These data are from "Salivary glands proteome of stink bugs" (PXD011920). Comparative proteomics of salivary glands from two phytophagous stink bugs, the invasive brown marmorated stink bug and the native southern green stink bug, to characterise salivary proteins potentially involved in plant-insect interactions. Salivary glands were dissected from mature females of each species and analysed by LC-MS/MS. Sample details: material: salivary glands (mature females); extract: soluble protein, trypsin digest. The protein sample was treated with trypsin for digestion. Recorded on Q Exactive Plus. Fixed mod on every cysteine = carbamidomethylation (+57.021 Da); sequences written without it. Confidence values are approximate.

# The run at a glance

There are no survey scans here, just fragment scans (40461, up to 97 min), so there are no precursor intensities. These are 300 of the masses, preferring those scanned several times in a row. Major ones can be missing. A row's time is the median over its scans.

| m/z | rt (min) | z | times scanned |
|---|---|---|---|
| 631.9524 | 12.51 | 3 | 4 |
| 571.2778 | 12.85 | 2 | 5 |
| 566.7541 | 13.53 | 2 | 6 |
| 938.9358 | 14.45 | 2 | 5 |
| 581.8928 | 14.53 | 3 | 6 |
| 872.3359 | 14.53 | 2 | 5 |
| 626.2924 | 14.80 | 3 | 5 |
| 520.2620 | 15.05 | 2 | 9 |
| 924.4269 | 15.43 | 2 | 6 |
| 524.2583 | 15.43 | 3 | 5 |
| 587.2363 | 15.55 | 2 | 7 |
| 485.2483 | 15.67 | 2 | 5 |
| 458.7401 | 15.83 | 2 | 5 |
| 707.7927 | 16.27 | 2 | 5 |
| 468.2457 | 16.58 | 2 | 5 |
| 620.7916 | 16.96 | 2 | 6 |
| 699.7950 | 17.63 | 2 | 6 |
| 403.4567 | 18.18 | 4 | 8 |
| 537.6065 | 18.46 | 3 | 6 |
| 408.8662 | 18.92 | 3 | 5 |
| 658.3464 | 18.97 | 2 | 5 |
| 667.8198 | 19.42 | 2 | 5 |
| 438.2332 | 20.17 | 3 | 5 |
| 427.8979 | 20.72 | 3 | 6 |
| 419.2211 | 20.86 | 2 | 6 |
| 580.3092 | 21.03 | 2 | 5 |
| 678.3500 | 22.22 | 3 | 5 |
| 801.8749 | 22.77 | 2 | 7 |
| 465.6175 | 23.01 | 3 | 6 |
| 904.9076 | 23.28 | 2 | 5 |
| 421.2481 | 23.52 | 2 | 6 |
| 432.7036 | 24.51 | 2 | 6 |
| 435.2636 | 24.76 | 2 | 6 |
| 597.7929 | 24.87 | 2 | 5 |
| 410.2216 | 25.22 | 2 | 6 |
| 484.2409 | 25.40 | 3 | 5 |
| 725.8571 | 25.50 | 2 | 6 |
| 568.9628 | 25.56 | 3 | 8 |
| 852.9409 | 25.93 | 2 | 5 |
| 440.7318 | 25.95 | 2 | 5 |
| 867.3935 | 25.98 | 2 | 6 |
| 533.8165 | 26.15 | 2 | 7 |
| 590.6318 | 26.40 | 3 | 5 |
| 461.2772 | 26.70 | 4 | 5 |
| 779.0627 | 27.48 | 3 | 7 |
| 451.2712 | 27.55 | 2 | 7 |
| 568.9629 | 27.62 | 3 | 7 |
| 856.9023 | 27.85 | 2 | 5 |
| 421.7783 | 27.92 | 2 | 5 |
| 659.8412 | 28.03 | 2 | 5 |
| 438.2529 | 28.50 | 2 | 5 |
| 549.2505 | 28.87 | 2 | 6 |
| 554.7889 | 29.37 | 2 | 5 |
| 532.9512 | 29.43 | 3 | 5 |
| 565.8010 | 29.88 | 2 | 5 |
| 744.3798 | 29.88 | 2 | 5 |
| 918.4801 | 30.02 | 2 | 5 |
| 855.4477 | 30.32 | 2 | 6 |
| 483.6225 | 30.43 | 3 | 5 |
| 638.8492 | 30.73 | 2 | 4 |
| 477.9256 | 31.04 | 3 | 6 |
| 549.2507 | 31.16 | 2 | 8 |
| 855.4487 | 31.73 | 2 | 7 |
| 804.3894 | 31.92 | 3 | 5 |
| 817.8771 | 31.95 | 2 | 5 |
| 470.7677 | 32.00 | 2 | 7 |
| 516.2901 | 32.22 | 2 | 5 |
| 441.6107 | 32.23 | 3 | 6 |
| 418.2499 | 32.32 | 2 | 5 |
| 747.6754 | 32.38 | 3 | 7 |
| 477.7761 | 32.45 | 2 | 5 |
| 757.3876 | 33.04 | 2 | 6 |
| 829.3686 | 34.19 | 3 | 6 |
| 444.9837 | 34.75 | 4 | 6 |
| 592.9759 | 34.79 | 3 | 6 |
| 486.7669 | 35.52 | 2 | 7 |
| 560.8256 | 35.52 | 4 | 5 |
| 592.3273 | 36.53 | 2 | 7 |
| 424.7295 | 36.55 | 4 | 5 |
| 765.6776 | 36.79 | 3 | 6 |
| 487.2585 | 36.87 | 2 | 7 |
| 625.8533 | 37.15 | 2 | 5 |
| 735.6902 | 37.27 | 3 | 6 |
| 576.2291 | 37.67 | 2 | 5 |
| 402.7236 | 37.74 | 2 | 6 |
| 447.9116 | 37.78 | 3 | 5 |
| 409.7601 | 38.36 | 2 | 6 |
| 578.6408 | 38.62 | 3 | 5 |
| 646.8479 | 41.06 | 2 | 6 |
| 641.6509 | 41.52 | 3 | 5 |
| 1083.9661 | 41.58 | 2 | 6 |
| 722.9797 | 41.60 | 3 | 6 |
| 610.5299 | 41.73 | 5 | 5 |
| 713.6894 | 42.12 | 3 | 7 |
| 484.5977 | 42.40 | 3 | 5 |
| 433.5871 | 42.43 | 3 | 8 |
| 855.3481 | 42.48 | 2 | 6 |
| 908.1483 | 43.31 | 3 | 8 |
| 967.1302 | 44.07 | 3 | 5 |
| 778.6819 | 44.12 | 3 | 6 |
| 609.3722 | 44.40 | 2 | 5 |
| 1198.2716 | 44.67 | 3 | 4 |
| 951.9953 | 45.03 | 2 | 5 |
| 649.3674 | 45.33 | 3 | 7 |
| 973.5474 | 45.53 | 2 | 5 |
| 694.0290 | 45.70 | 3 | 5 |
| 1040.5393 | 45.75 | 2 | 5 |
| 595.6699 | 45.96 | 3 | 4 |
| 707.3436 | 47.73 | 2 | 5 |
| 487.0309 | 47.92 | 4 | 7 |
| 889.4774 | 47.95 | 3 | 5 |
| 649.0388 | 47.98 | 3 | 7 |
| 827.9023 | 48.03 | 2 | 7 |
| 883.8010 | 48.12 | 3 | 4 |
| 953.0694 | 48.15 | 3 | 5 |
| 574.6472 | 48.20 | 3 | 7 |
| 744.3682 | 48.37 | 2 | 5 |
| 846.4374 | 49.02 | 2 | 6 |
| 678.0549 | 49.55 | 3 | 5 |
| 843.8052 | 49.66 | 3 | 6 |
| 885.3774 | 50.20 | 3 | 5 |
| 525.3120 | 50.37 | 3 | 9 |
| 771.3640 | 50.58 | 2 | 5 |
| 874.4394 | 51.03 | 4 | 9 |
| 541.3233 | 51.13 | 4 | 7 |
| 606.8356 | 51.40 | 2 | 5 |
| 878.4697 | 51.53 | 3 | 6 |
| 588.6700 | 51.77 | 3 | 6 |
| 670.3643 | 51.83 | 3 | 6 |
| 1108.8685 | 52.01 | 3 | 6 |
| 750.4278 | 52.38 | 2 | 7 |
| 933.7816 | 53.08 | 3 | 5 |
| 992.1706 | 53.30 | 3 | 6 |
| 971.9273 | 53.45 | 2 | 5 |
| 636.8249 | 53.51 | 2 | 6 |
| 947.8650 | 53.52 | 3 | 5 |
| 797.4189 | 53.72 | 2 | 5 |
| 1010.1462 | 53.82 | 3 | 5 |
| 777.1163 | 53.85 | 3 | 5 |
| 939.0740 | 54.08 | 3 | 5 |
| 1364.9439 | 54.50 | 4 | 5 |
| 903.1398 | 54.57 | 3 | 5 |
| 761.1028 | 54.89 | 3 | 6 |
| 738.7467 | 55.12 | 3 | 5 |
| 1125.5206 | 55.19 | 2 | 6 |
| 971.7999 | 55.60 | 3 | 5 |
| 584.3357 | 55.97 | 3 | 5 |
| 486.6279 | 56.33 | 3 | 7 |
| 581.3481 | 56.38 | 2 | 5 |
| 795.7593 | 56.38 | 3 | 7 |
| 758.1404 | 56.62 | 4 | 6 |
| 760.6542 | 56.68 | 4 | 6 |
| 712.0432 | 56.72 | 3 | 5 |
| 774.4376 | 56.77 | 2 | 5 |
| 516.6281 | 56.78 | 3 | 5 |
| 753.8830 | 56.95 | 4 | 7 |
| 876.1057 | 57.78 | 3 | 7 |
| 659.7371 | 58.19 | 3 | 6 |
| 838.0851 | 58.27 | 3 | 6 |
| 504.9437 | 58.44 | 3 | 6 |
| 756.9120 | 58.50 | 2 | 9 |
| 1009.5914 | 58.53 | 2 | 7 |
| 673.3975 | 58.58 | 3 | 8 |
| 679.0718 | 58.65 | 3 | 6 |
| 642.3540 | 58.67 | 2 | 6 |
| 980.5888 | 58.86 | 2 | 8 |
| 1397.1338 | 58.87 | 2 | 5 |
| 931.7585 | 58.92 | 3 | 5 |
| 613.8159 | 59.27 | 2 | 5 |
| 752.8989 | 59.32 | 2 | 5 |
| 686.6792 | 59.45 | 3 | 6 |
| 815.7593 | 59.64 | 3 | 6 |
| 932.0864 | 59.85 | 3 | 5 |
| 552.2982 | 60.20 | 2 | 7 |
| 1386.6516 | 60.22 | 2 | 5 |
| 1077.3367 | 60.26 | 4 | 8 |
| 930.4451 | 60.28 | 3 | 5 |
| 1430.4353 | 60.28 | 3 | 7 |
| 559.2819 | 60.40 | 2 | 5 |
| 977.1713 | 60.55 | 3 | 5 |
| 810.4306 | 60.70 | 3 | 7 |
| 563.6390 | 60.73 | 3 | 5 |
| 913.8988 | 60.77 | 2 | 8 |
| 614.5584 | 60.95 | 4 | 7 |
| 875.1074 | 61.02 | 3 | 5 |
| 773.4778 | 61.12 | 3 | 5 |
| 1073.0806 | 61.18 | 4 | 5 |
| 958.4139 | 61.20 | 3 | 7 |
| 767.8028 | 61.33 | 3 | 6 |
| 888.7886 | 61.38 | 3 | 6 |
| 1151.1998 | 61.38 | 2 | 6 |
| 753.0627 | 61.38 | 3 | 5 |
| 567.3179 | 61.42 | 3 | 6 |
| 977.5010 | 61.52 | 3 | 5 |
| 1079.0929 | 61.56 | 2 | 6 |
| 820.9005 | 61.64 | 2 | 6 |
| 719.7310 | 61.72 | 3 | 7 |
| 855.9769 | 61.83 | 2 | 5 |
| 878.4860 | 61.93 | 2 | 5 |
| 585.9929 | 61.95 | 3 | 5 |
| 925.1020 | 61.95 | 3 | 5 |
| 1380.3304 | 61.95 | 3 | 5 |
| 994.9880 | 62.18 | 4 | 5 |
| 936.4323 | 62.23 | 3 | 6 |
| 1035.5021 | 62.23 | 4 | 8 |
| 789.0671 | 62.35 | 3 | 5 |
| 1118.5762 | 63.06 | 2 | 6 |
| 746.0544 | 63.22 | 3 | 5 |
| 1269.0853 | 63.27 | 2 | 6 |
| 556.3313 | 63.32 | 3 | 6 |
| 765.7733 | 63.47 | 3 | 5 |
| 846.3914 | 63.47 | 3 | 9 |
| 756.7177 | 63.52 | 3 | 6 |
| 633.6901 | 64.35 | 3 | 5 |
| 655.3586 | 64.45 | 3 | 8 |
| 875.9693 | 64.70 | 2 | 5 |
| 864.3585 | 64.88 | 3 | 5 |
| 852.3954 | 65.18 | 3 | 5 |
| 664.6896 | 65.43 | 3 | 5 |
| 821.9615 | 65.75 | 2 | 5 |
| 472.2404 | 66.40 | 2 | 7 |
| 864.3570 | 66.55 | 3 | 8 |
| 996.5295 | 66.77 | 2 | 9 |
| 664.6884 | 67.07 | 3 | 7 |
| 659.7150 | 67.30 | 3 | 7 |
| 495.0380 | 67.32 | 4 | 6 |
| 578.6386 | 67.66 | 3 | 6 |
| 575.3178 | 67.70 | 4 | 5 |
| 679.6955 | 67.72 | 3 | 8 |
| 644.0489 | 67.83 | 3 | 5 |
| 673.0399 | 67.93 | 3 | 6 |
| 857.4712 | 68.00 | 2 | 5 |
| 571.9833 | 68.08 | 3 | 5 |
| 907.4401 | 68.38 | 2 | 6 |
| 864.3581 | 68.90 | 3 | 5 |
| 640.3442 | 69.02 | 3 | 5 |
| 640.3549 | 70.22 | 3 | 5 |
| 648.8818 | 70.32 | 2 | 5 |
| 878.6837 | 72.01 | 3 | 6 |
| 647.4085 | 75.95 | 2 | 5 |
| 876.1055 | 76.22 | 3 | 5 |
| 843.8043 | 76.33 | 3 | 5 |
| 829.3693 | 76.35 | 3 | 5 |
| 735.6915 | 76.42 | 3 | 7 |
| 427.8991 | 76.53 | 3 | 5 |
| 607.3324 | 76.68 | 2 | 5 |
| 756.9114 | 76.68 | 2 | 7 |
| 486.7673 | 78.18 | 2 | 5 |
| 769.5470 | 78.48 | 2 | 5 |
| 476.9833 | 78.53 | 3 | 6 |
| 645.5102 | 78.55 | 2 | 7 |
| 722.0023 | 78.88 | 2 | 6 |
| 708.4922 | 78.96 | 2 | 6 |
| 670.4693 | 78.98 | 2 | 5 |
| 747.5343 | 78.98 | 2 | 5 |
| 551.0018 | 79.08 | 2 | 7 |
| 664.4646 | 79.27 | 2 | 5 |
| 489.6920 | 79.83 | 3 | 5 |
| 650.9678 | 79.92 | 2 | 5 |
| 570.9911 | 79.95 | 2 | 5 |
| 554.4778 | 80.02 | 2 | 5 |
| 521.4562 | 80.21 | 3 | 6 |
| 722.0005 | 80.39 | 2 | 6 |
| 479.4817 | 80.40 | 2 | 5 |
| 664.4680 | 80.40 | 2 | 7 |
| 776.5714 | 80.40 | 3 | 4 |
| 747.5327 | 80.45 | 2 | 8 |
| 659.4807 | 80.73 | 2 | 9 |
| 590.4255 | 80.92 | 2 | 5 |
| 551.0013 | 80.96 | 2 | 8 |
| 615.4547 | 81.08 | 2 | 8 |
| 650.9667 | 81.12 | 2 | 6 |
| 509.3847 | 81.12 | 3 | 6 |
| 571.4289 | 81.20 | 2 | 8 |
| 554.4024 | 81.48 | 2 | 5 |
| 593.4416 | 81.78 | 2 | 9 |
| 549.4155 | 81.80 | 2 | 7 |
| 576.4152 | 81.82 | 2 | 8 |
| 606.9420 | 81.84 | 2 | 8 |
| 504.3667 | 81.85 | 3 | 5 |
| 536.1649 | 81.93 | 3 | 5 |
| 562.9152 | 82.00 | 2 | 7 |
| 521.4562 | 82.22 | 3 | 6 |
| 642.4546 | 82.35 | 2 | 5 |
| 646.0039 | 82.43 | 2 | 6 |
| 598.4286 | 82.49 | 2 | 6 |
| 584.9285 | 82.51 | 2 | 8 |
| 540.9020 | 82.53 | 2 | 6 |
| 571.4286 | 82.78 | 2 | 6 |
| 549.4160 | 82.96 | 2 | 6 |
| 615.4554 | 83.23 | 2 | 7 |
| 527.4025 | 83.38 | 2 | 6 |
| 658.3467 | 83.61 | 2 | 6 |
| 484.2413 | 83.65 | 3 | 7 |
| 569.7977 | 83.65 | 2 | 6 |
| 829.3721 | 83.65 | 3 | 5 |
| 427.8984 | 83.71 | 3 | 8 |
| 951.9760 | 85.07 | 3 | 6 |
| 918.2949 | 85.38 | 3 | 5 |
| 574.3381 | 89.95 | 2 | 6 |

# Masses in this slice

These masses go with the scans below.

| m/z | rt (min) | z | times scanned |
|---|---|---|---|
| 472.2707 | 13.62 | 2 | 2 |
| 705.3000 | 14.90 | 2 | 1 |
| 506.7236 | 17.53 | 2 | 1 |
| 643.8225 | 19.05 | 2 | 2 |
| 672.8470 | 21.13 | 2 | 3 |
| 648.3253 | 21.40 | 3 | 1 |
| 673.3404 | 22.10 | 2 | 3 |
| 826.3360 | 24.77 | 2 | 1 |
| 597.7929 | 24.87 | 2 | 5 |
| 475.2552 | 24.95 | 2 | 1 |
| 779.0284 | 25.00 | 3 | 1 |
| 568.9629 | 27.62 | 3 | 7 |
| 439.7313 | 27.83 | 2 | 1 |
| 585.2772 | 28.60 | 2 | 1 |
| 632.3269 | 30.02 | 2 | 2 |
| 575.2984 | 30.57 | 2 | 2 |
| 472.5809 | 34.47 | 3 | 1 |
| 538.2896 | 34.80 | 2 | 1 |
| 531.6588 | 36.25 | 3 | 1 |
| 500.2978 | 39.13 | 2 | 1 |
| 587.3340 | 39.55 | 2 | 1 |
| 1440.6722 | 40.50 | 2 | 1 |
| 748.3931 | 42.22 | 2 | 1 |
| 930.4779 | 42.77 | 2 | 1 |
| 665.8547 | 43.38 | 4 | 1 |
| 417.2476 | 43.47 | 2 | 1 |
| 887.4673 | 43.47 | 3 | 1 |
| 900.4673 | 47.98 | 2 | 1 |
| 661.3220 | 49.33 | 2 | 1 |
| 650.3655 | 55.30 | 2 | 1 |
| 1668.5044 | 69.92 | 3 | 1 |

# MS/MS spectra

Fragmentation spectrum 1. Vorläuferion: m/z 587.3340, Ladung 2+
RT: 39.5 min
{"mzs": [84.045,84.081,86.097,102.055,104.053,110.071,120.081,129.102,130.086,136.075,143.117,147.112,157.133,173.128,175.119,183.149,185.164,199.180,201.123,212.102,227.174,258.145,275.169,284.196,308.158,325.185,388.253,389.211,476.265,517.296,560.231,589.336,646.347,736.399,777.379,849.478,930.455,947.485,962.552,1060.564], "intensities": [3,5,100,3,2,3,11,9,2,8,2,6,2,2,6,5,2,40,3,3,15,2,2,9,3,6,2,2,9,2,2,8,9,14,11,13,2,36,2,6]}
Peak assignments:
147.112	y1
275.169	y2
388.253	y3
517.296	y4
777.379	y6
947.485	y8
1060.564	y9
227.174	b2
284.196	b3
129.102	y1-H2O
130.086	y1-NH3
258.145	y2-NH3
930.455	y8-NH3
199.180	a2
84.045	immonium E-H2O
84.081	immonium K-NH3
86.097	immonium L/I
102.055	immonium E
104.053	immonium M
Putative peptide: ILGLMEEIQK, probability 0.98

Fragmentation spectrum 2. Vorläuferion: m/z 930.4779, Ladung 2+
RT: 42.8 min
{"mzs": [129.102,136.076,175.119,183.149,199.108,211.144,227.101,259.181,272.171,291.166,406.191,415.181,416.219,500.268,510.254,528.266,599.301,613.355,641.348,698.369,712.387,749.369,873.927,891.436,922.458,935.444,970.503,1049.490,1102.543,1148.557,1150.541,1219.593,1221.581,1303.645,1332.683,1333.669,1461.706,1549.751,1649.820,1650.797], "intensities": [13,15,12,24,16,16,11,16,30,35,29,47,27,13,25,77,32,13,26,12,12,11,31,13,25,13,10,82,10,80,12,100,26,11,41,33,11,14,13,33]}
Peak assignments:
291.166	y3
406.191	y4
749.369	y7
935.444	y8
1049.490	y9
1148.557	y10
1219.593	y11
1332.683	y12
1461.706	y13
1649.820	y15
873.927	y16++
211.144	b2
528.266	b5
641.348	b6
712.387	b7
129.102	y1-H2O
510.254	b5-H2O
183.149	a2
500.268	a5
613.355	a6
199.108	int PT
415.181	int PTSE
599.301	int PTSEIA
Putative peptide: IPTSEIAVNWTEIDGSK, probability 0.90

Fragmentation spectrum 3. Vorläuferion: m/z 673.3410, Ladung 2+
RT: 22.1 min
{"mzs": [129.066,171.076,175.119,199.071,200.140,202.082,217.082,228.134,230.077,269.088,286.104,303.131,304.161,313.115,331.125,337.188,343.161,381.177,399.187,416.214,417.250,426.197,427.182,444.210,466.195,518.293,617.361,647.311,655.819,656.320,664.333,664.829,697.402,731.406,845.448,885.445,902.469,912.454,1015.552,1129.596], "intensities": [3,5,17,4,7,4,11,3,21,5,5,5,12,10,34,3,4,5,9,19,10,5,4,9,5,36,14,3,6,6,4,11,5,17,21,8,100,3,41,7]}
Peak assignments:
175.119	y1
304.161	y2
417.250	y3
518.293	y4
617.361	y5
731.406	y6
845.448	y7
902.469	y8
1015.552	y9
1129.596	y10
217.082	b2
331.125	b3
444.210	b4
885.445	y8-NH3
199.071	b2-H2O
313.115	b3-H2O
426.197	b4-H2O
427.182	b4-NH3
303.131	a3
416.214	a4
664.333	parent-H2O++
664.829	parent-NH3++
200.140	int NL-CO
202.082	int N(+0.98)N-CO
228.134	int NL
230.077	int N(+0.98)N
343.161	int N(+0.98)NL
Putative peptide: TN(+0.98)NLGNNVTLER, probability 0.98

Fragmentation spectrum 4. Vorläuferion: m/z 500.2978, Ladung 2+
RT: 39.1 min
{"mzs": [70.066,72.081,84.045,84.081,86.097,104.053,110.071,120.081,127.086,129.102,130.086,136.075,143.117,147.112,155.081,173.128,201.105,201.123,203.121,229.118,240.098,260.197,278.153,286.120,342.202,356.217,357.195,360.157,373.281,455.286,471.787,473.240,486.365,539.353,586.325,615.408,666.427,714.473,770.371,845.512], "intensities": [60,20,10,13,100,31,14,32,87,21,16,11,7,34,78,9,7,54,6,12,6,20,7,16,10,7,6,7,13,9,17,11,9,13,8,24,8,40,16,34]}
Peak assignments:
147.112	y1
260.197	y2
373.281	y3
486.365	y4
615.408	y5
714.473	y6
845.512	y7
471.787	y8++
155.081	b2
286.120	b3
129.102	y1-H2O
130.086	y1-NH3
127.086	a2
201.123	int VE-CO
229.118	int VE
342.202	int VEI
356.217	int EIL
360.157	int MVE
455.286	int VEIL
473.240	int MVEI
70.066	immonium P
72.081	immonium V
84.045	immonium E-H2O
84.081	immonium K-NH3
86.097	immonium L/I
104.053	immonium M
Putative peptide: GPMVEILIK, probability 0.99

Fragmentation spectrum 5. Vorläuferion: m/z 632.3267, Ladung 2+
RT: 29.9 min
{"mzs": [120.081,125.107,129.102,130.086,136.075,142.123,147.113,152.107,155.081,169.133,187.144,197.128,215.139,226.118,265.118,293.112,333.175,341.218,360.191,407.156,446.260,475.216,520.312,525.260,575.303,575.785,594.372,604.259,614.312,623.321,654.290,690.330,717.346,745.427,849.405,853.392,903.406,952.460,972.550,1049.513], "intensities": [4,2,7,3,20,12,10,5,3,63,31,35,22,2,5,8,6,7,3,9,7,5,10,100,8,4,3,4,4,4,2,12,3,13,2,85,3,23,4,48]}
Peak assignments:
147.113	y1
333.175	y3
446.260	y4
575.303	y5
690.330	y6
853.392	y7
952.460	y8
1049.513	y9
525.260	y9++
575.785	y10++
215.139	b2
129.102	y1-H2O
130.086	y1-NH3
197.128	b2-H2O
187.144	a2
623.321	parent-H2O++
360.191	int PVY
475.216	int PVYD
604.259	int PVYDE
717.346	int PVYDEL
136.075	immonium Y
Putative peptide: LTPVYDELGEK, probability 0.99

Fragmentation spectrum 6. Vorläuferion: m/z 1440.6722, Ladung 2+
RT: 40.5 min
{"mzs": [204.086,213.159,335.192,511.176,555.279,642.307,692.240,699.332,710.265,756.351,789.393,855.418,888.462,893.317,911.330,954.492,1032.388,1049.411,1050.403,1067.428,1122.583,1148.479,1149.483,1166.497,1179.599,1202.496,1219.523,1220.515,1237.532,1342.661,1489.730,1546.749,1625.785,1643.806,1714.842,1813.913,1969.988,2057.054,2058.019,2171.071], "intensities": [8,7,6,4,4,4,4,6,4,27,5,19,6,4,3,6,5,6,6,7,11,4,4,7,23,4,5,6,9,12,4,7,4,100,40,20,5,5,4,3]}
Peak assignments: none made
Putative peptide: no reliable match

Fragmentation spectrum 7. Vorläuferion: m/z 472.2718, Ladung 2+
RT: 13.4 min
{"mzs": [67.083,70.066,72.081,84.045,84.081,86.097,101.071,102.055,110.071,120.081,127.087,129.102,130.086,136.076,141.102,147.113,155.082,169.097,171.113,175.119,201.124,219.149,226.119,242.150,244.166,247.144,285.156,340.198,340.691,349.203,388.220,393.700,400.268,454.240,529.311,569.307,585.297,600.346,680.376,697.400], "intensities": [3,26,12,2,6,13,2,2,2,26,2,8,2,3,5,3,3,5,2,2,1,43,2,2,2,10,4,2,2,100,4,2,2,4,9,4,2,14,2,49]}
Peak assignments:
147.113	y1
244.166	y2
400.268	y3
529.311	y4
600.346	y5
697.400	y6
349.203	y6++
247.144	b2
129.102	y1-H2O
130.086	y1-NH3
680.376	y6-NH3
340.198	y6-H2O++
340.691	y6-NH3++
219.149	a2
141.102	int PA-CO
169.097	int PA
454.240	int PAER
70.066	immonium P
72.081	immonium V
84.045	immonium E-H2O
84.081	immonium K-NH3
102.055	immonium E
120.081	immonium F
Putative peptide: FVPAERPK, probability 0.99

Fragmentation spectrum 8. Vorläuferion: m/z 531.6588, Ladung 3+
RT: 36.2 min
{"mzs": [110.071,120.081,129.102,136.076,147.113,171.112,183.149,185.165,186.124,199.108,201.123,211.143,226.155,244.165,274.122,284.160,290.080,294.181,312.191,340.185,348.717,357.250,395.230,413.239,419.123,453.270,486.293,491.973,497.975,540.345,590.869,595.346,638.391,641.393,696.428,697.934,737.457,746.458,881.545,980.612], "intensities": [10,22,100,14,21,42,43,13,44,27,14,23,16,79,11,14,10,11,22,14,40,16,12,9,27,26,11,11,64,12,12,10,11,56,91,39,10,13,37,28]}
Peak assignments: none made
Putative peptide: no peptide assigned

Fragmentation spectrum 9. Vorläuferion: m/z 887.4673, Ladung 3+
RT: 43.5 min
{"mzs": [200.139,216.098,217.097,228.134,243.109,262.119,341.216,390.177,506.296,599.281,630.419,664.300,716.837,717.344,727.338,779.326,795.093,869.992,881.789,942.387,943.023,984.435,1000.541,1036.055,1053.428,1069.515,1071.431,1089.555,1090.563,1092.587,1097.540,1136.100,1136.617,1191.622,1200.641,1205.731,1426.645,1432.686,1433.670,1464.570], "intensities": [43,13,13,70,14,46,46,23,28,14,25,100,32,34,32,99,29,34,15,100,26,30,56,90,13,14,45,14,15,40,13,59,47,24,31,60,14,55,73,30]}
Peak assignments:
630.419	y6
1205.731	y11
943.023	y17++
1000.541	y18++
1036.055	y19++
1092.587	y20++
1136.100	y21++
262.119	b2
390.177	b3
1191.622	y22-NH3++
881.789	parent-NH3+++
Putative peptide: FNQSLADFSESTKPHLIDGIVLTK, probability 0.90

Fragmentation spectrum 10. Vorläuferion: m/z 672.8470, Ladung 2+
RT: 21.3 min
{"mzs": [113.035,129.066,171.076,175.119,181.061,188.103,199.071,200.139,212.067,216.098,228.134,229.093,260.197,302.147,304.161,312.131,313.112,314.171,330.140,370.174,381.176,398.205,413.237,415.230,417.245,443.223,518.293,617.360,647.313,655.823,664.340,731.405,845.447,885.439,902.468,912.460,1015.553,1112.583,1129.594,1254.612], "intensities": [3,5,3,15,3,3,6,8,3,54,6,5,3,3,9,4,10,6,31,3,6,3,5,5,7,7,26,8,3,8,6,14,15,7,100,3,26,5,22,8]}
Compared with scan 3, this peptide measures about 0.99 Da lighter. The peaks in common include scan 3's y3, y4, y5, y6, y7, y8, y9 and y10. Moved by the same mass: scan 3's b2 to 216.098, b3 to 330.140, b4 to 443.223.
Peak assignments:
175.119	y1
304.161	y2
417.245	y3
518.293	y4
617.360	y5
731.405	y6
845.447	y7
902.468	y8
1015.553	y9
1129.594	y10
216.098	b2
330.140	b3
443.223	b4
885.439	y8-NH3
199.071	b2-NH3
312.131	b3-H2O
313.112	b3-NH3
188.103	a2
302.147	a3
415.230	a4
200.139	int NL-CO
228.134	int NL
229.093	int NN
Putative peptide: TNNLGNNVTLER, probability 0.99

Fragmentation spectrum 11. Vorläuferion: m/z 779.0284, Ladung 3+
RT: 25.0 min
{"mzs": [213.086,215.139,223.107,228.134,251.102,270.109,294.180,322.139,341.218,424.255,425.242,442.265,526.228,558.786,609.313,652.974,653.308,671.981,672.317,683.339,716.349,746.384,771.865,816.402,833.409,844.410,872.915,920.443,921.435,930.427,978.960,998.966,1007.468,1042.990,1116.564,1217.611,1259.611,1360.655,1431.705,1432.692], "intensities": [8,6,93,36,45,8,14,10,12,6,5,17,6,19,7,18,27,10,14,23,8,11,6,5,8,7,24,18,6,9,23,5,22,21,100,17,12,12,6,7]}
Peak assignments:
294.180	y2
683.339	y5
1259.611	y11
1360.655	y12
1431.705	y13
716.349	y13++
844.410	y16++
872.915	y17++
930.427	y18++
978.960	y19++
1007.468	y20++
671.981	y20+++
1042.990	y21++
251.102	b2
322.139	b3
672.317	y12-NH3++
771.865	y14-NH3++
921.435	y18-H2O++
998.966	y20-NH3++
223.107	a2
213.086	int PD
270.109	int GPD
526.228	int PDGGAQ
Putative peptide: SYAGPDGGAQATGGGYNKPYEFK, probability 0.99
Probable co-eluting peptide: LNITPVSSPAQTSSR (2+, m/z 779.42): b2 228.134, b3 341.218, b4 442.265, y7 746.384, y8 833.409, y9 920.443, y11 1116.564, y12 1217.611

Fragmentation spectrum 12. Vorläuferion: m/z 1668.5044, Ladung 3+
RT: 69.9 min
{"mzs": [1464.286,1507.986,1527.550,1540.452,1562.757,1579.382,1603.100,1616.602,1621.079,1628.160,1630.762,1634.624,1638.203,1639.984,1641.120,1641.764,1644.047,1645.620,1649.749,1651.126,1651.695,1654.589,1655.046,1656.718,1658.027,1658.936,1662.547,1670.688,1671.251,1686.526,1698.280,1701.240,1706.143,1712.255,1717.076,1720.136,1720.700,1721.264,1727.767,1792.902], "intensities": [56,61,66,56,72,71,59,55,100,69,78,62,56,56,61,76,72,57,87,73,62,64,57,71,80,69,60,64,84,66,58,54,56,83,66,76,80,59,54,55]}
Peak assignments: none made
Putative peptide: no confident match

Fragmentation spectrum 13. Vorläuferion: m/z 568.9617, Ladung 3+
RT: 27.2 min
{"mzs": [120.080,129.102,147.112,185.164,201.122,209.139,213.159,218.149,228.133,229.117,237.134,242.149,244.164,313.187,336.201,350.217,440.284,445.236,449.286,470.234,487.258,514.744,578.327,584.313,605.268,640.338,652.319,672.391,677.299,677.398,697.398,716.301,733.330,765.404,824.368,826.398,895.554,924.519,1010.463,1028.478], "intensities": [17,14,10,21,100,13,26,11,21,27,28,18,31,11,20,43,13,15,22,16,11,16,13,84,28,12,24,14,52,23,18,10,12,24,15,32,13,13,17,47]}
Peak assignments: none made
Putative peptide: not identified

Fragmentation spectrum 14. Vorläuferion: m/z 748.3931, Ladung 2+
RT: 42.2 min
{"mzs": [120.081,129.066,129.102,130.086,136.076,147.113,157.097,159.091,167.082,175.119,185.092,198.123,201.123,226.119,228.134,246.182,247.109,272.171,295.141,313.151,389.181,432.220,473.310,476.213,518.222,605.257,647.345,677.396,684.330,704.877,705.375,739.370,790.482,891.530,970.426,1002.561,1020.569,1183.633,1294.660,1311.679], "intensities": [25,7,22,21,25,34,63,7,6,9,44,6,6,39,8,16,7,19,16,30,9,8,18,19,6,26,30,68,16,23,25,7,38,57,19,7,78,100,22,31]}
Peak assignments:
147.113	y1
246.182	y2
473.310	y4
677.396	y6
790.482	y7
891.530	y8
1020.569	y9
1183.633	y10
1311.679	y11
704.877	y12++
185.092	b2
313.151	b3
476.213	b4
605.257	b5
129.102	y1-H2O
130.086	y1-NH3
1002.561	y9-H2O
1294.660	y11-NH3
647.345	y11-H2O++
167.082	b2-H2O
295.141	b3-H2O
157.097	a2
198.123	int PQ-CO
226.119	int PQ
228.134	int NL
389.181	int PQY
518.222	int PQYE
120.081	immonium F
136.076	immonium Y
705.375	y12++ isotope
Putative peptide: SPQYETLGFNLVK, probability 0.99

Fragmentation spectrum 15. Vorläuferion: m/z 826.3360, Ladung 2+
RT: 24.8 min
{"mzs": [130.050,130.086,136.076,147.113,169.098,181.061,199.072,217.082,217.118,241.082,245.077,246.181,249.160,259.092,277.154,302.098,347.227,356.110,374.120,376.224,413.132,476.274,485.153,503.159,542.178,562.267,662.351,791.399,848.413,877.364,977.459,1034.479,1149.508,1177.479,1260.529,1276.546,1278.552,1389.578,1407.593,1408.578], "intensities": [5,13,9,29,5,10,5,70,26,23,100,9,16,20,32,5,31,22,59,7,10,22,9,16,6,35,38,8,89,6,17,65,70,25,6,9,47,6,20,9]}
Peak assignments:
147.113	y1
246.181	y2
347.227	y3
476.274	y4
662.351	y5
791.399	y6
848.413	y7
977.459	y8
1034.479	y9
1149.508	y10
1278.552	y11
1407.593	y12
245.077	b2
374.120	b3
503.159	b4
130.086	y1-NH3
1260.529	y11-H2O
1389.578	y12-H2O
356.110	b3-H2O
485.153	b4-H2O
217.082	a2
241.082	int EE-H2O
259.092	int EE
302.098	int EDG
Putative peptide: DEEEDGEGEWETVK, probability 0.99
Probable co-eluting peptide: YLVVNADEGEPGTCK (2+, m/z 826.38): b2 277.154, b3 376.224, y5 562.267, y11 1177.479, y12 1276.546

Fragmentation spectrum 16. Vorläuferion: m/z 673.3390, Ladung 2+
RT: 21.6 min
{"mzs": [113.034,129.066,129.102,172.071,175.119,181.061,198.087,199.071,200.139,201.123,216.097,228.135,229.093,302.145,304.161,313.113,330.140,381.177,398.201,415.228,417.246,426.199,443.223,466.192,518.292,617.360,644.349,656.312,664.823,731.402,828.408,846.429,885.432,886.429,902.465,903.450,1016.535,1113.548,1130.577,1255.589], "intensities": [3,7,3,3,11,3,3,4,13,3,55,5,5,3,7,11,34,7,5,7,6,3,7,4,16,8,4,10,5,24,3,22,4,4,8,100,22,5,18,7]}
The same precursor as scan 3 and at about the same time. A modification may sit on another residue here, which would move the fragments between the two sites. The peaks in common include that scan's y1, y2, y3, y4, y5 and y6.
Peak assignments:
175.119	y1
304.161	y2
417.246	y3
518.292	y4
617.360	y5
731.402	y6
846.429	y7
903.450	y8
1016.535	y9
1130.577	y10
216.097	b2
330.140	b3
443.223	b4
885.432	y8-H2O
886.429	y8-NH3
1113.548	y10-NH3
198.087	b2-H2O
199.071	b2-NH3
313.113	b3-NH3
426.199	b4-NH3
302.145	a3
415.228	a4
664.823	parent-NH3++
200.139	int NL-CO
201.123	int VT
228.135	int NL
229.093	int NN
Putative peptide: TNNLGN(+0.98)NVTLER, probability 0.95

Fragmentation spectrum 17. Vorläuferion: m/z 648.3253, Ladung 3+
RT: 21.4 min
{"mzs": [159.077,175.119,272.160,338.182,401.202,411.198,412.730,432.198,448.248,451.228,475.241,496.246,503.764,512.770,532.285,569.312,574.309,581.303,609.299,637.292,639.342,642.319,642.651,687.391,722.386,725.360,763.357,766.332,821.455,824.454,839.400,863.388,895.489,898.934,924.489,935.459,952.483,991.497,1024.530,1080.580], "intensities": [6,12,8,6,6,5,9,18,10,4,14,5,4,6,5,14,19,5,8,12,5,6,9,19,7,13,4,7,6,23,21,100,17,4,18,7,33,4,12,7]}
Peak assignments:
175.119	y1
451.228	y3
637.292	y5
766.332	y6
863.388	y7
432.198	y7++
496.246	y8++
725.360	b6
839.400	b7
952.483	b8
1080.580	b9
411.198	b7-H2O++
935.459	b8-NH3
532.285	b9-NH3++
924.489	a8
642.319	parent-H2O+++
642.651	parent-NH3+++
Putative peptide: QVRPEDNLKPEGEFER, probability 0.99

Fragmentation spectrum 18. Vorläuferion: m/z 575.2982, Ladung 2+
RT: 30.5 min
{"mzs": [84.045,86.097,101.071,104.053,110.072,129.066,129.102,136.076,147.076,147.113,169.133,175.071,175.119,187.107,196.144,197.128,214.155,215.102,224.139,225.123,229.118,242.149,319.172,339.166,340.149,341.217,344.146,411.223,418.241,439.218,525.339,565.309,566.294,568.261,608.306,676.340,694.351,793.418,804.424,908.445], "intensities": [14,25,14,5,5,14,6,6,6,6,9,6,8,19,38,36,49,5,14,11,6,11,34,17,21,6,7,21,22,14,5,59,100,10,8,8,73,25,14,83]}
Peak assignments:
175.119	y1
319.172	y3
418.241	y4
565.309	y5
694.351	y6
793.418	y7
908.445	y8
242.149	b2
676.340	y6-H2O
224.139	b2-H2O
225.123	b2-NH3
339.166	b3-H2O
340.149	b3-NH3
439.218	b4-NH3
568.261	b5-NH3
101.071	a1
214.155	a2
566.294	parent-H2O++
187.107	int DV-CO
215.102	int DV
229.118	int ID
344.146	int DVE
84.045	immonium E-H2O
86.097	immonium L/I
Putative peptide: QIDVEFVGSR, probability 0.99

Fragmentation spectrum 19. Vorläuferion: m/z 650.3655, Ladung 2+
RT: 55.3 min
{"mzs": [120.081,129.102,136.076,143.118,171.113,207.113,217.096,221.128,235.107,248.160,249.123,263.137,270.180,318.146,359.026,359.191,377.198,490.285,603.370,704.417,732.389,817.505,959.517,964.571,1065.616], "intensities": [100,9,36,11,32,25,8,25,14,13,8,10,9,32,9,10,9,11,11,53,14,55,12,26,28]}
Peak assignments:
248.160	y2
377.198	y3
490.285	y4
603.370	y5
704.417	y6
817.505	y7
964.571	y8
1065.616	y9
235.107	b2
129.102	y1-H2O
359.191	y3-H2O
217.096	b2-H2O
318.146	b3-H2O
207.113	a2
221.128	int TF-CO
249.123	int TF
120.081	immonium F
Putative peptide: FSTFLTLLETK, probability 0.99

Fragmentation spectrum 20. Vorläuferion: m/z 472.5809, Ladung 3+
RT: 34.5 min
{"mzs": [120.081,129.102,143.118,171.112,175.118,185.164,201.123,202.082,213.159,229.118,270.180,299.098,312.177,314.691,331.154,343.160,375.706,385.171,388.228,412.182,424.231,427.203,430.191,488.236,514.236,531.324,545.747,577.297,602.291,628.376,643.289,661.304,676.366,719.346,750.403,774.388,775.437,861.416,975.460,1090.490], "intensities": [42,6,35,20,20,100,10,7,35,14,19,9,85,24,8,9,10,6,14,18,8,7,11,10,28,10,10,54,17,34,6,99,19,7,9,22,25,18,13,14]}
Peak assignments:
175.118	y1
312.177	y2
427.203	y3
514.236	y4
661.304	y5
331.154	y5++
774.388	y6
861.416	y7
975.460	y8
488.236	y8++
1090.490	y9
545.747	y9++
602.291	y10++
213.159	b2
643.289	y5-H2O
185.164	a2
201.123	int SI
202.082	int NS
229.118	int LD
343.160	int LDN
430.191	int LDNS
120.081	immonium F
Putative peptide: IVLDNSIFSDHR, probability 0.99

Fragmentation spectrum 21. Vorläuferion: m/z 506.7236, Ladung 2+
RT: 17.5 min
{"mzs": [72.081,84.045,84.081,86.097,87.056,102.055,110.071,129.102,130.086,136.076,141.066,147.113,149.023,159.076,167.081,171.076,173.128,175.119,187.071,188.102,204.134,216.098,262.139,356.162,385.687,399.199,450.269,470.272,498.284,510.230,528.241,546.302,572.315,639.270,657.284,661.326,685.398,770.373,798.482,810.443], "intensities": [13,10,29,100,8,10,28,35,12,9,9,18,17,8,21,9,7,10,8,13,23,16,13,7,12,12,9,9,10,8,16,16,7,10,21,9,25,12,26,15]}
Peak assignments:
147.113	y1
262.139	y2
399.199	y3
528.241	y4
657.284	y5
770.373	y6
385.687	y6++
356.162	b3
129.102	y1-H2O
130.086	y1-NH3
510.230	y4-H2O
639.270	y5-H2O
84.045	a1
84.081	immonium K-NH3
86.097	immonium L/I
102.055	immonium E
110.071	immonium H
Putative peptide: (-17.03)-QMLEEHDK, probability 0.99

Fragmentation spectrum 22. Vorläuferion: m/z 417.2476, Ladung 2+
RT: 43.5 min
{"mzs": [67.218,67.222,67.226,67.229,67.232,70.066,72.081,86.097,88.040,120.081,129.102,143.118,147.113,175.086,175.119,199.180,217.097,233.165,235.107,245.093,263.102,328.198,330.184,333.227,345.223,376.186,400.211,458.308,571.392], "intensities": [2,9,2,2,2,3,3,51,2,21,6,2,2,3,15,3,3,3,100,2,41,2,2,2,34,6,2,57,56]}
Peak assignments:
175.119	y1
345.223	y3
458.308	y4
571.392	y5
263.102	b2
376.186	b3
328.198	y3-NH3
245.093	b2-H2O
88.040	a1
235.107	a2
86.097	immonium L/I
120.081	immonium F
Putative peptide: DFLLGLR, probability 0.55

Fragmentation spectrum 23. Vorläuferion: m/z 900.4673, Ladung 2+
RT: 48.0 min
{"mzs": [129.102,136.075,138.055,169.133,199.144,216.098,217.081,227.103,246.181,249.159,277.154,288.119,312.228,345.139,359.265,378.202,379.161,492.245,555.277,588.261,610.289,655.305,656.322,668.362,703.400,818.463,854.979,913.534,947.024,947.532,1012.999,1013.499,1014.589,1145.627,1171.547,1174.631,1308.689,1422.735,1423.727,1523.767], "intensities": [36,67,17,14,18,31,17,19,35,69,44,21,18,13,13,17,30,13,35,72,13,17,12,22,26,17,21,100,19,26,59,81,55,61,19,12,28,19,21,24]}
Peak assignments:
246.181	y2
359.265	y3
703.400	y6
913.534	y8
1014.589	y9
1145.627	y10
1308.689	y11
1422.735	y12
1523.767	y13
277.154	b2
378.202	b3
492.245	b4
655.305	b5
249.159	a2
216.098	int TN
345.139	int TQD
379.161	int TNY
555.277	int PITQD
668.362	int PITQDI
136.075	immonium Y
1423.727	y12 isotope
Putative peptide: YLTNYMTPITQDIKV, probability 0.99

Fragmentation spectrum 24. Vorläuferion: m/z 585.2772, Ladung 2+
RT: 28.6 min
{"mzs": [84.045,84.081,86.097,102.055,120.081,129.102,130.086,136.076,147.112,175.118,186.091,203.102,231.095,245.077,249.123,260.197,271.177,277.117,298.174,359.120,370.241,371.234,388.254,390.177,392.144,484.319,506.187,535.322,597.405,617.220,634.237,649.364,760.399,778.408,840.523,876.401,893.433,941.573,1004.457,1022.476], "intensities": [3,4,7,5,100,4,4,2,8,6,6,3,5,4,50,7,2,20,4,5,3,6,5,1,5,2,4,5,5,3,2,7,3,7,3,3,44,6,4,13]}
Peak assignments:
147.112	y1
260.197	y2
388.254	y3
535.322	y4
649.364	y5
778.408	y6
893.433	y7
1022.476	y8
277.117	b2
392.144	b3
129.102	y1-H2O
130.086	y1-NH3
370.241	y3-H2O
760.399	y6-H2O
876.401	y7-NH3
1004.457	y8-H2O
617.220	b5-H2O
249.123	a2
245.077	int ED
359.120	int DEN
390.177	int NFQ
506.187	int DENF
84.045	immonium E-H2O
84.081	immonium K-NH3
86.097	immonium L/I
102.055	immonium E
120.081	immonium F
Putative peptide: FEDENFQLK, probability 0.99

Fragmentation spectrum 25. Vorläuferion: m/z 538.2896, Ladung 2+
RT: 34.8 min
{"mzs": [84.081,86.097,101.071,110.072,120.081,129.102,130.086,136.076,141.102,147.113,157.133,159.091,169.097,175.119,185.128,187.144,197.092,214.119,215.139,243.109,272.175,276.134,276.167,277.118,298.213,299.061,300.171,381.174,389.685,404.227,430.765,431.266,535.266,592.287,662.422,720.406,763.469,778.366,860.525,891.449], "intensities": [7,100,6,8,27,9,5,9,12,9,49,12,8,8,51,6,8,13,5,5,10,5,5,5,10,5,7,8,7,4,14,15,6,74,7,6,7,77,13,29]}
Peak assignments:
175.119	y1
276.167	y2
404.227	y3
535.266	y4
592.287	y5
778.366	y6
389.685	y6++
891.449	y7
185.128	b2
298.213	b3
381.174	y6-NH3++
157.133	a2
272.175	int IW-CO
300.171	int IW
86.097	immonium L/I
101.071	immonium Q
159.091	immonium W
Putative peptide: AIIWGMQTR, probability 0.99

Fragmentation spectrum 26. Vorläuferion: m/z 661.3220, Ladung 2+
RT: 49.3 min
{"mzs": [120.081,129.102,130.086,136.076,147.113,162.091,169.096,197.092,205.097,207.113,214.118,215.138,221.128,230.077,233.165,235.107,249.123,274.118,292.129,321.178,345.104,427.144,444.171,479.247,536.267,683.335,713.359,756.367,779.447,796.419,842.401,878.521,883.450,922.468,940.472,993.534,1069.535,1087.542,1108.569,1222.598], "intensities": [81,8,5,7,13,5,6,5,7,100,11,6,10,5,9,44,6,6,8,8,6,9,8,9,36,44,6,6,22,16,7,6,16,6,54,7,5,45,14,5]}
Peak assignments:
147.113	y1
321.178	y3
479.247	y5
536.267	y6
683.335	y7
796.419	y8
883.450	y9
940.472	y10
1087.542	y11
235.107	b2
129.102	y1-H2O
130.086	y1-NH3
922.468	y10-H2O
1069.535	y11-H2O
207.113	a2
205.097	int FG
274.118	int FGS-H2O
292.129	int FGS
120.081	immonium F
Putative peptide: SFFGSLFGGTSSK, probability 0.99

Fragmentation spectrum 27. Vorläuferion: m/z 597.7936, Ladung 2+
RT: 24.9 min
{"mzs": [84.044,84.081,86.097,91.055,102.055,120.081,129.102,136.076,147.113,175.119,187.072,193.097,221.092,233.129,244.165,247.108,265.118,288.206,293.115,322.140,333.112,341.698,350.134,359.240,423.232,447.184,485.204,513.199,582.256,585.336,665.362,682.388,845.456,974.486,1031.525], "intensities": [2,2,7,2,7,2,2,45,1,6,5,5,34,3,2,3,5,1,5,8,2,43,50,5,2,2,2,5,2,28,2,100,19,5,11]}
Peak assignments:
175.119	y1
288.206	y2
359.240	y3
585.336	y5
682.388	y6
341.698	y6++
845.456	y7
423.232	y7++
974.486	y8
1031.525	y9
221.092	b2
350.134	b3
513.199	b4
665.362	y6-NH3
193.097	a2
322.140	a3
485.204	a4
187.072	int GE
265.118	int EY-CO
293.115	int EY
447.184	int GEYP
84.044	immonium E-H2O
86.097	immonium L/I
102.055	immonium E
136.076	immonium Y
Putative peptide: YGEYPPEAIR, probability 0.99

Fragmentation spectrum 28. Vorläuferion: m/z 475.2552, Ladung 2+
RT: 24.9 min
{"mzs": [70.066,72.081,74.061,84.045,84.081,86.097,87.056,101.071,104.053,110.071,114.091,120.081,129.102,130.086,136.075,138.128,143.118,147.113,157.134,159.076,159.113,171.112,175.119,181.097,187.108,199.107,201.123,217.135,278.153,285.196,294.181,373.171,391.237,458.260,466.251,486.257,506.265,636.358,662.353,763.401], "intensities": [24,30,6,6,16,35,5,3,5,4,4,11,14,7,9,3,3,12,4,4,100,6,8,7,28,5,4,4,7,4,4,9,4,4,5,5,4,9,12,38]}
Peak assignments:
147.113	y1
278.153	y2
391.237	y3
506.265	y4
662.353	y6
763.401	y7
187.108	b2
129.102	y1-H2O
130.086	y1-NH3
159.113	a2
466.251	parent-H2O++
159.076	int TG
201.123	int VT
373.171	int TGVD
72.081	immonium V
74.061	immonium T
84.081	immonium K-NH3
86.097	immonium L/I
104.053	immonium M
Putative peptide: SVTGVDIMK, probability 0.95

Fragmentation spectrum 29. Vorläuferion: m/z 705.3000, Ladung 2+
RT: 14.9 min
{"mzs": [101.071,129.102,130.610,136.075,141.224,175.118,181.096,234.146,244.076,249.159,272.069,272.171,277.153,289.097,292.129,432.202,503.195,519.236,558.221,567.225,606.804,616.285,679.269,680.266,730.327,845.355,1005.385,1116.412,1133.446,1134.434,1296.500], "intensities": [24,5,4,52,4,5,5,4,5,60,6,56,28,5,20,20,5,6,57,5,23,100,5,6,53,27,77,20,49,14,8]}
Peak assignments:
175.118	y1
272.171	y2
432.202	y3
519.236	y4
616.285	y5
730.327	y6
845.355	y7
1005.385	y8
503.195	y8++
1133.446	y9
567.225	y9++
1296.500	y10
277.153	b2
680.266	b5
1116.412	y9-NH3
558.221	y9-H2O++
249.159	a2
289.097	int QC
292.129	int YQ
101.071	immonium Q
136.075	immonium Y
Putative peptide: IYQCDNPSCPR, probability 0.99

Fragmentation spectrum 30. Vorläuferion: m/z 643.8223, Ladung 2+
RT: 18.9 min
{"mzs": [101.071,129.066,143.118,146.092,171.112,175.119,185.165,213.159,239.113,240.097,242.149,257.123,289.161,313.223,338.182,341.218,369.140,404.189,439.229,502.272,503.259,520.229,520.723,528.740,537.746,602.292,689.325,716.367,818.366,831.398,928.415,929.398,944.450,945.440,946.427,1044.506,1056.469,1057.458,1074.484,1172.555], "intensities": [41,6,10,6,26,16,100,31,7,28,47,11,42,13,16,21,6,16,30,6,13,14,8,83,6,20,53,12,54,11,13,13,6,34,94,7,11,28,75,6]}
Peak assignments:
175.119	y1
338.182	y2
439.229	y3
602.292	y4
689.325	y5
818.366	y6
946.427	y7
1074.484	y8
537.746	y8++
213.159	b2
341.218	b3
928.415	y7-H2O
929.398	y7-NH3
1056.469	y8-H2O
1057.458	y8-NH3
528.740	y8-H2O++
185.165	a2
313.223	a3
242.149	int IQ
257.123	int QQ
101.071	immonium Q
Putative peptide: VIQQESYTYR, probability 0.99

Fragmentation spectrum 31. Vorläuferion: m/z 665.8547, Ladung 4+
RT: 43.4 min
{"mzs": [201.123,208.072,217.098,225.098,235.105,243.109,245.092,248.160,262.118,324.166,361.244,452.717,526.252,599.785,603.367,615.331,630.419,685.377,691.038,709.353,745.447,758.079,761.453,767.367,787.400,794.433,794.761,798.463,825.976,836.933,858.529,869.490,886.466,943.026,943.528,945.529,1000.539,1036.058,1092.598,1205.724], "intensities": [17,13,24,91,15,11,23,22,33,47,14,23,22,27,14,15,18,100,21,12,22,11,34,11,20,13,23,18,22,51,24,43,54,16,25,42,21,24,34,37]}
The same neutral mass as scan 9, in a different charge state and at about the same time. The peaks in common include scan 9's b2, y6, y11, y17++, y18++, y19++ and y20++.
Peak assignments:
248.160	y2
361.244	y3
630.419	y6
745.447	y7
858.529	y8
1205.724	y11
603.367	y11++
761.453	y14++
825.976	y15++
869.490	y16++
943.026	y17++
1000.539	y18++
1036.058	y19++
691.038	y19+++
1092.598	y20++
262.118	b2
245.092	b2-NH3
943.528	y17++ isotope
Putative peptide: FNQSLADFSESTKPHLIDGIVLTK, probability 0.99

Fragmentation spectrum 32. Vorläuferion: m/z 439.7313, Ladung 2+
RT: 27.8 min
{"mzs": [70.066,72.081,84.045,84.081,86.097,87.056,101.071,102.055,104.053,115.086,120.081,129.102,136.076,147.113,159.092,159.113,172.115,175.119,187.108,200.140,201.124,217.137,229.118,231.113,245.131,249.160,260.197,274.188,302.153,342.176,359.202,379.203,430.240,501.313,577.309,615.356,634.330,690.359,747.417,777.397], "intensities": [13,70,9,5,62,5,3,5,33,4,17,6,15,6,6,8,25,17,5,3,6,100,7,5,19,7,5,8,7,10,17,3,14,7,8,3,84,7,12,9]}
Peak assignments:
175.119	y1
359.202	y3
430.240	y4
577.309	y5
634.330	y6
747.417	y7
245.131	b2
302.153	b3
342.176	y3-NH3
217.137	a2
70.066	immonium P
86.097	immonium L/I
104.053	immonium M
120.081	immonium F
Putative peptide: MLGFAPSR, probability 0.99

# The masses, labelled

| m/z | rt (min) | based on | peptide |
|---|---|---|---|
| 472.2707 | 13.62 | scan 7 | FVPAERPK |
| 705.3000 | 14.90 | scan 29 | IYQCDNPSCPR |
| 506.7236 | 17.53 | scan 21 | (-17.03)-QMLEEHDK |
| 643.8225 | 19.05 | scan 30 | VIQQESYTYR |
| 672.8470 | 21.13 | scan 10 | TNNLGNNVTLER |
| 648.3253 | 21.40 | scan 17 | QVRPEDNLKPEGEFER |
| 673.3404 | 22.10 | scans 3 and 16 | TN(+0.98)NLGNNVTLER |
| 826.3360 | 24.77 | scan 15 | DEEEDGEGEWETVK |
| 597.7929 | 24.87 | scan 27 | YGEYPPEAIR |
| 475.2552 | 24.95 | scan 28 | SVTGVDIMK |
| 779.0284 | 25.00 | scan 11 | SYAGPDGGAQATGGGYNKPYEFK |
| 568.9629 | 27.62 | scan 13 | unknown |
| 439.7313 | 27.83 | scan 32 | MLGFAPSR |
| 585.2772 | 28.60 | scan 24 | FEDENFQLK |
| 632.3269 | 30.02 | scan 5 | LTPVYDELGEK |
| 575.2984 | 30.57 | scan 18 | QIDVEFVGSR |
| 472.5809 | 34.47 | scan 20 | IVLDNSIFSDHR |
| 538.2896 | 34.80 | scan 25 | AIIWGMQTR |
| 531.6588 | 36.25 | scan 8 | unknown |
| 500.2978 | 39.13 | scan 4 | GPMVEILIK |
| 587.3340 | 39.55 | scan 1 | ILGLMEEIQK |
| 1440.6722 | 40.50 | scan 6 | unknown |
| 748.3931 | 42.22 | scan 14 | SPQYETLGFNLVK |
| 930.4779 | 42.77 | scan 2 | IPTSEIAVNWTEIDGSK |
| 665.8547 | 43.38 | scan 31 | FNQSLADFSESTKPHLIDGIVLTK |
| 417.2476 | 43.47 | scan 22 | DFLLGLR (uncertain) |
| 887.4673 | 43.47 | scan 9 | FNQSLADFSESTKPHLIDGIVLTK |
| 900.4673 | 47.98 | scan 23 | YLTNYMTPITQDIKV |
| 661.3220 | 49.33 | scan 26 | SFFGSLFGGTSSK |
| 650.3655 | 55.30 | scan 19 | FSTFLTLLETK |
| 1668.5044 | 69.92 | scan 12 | unknown |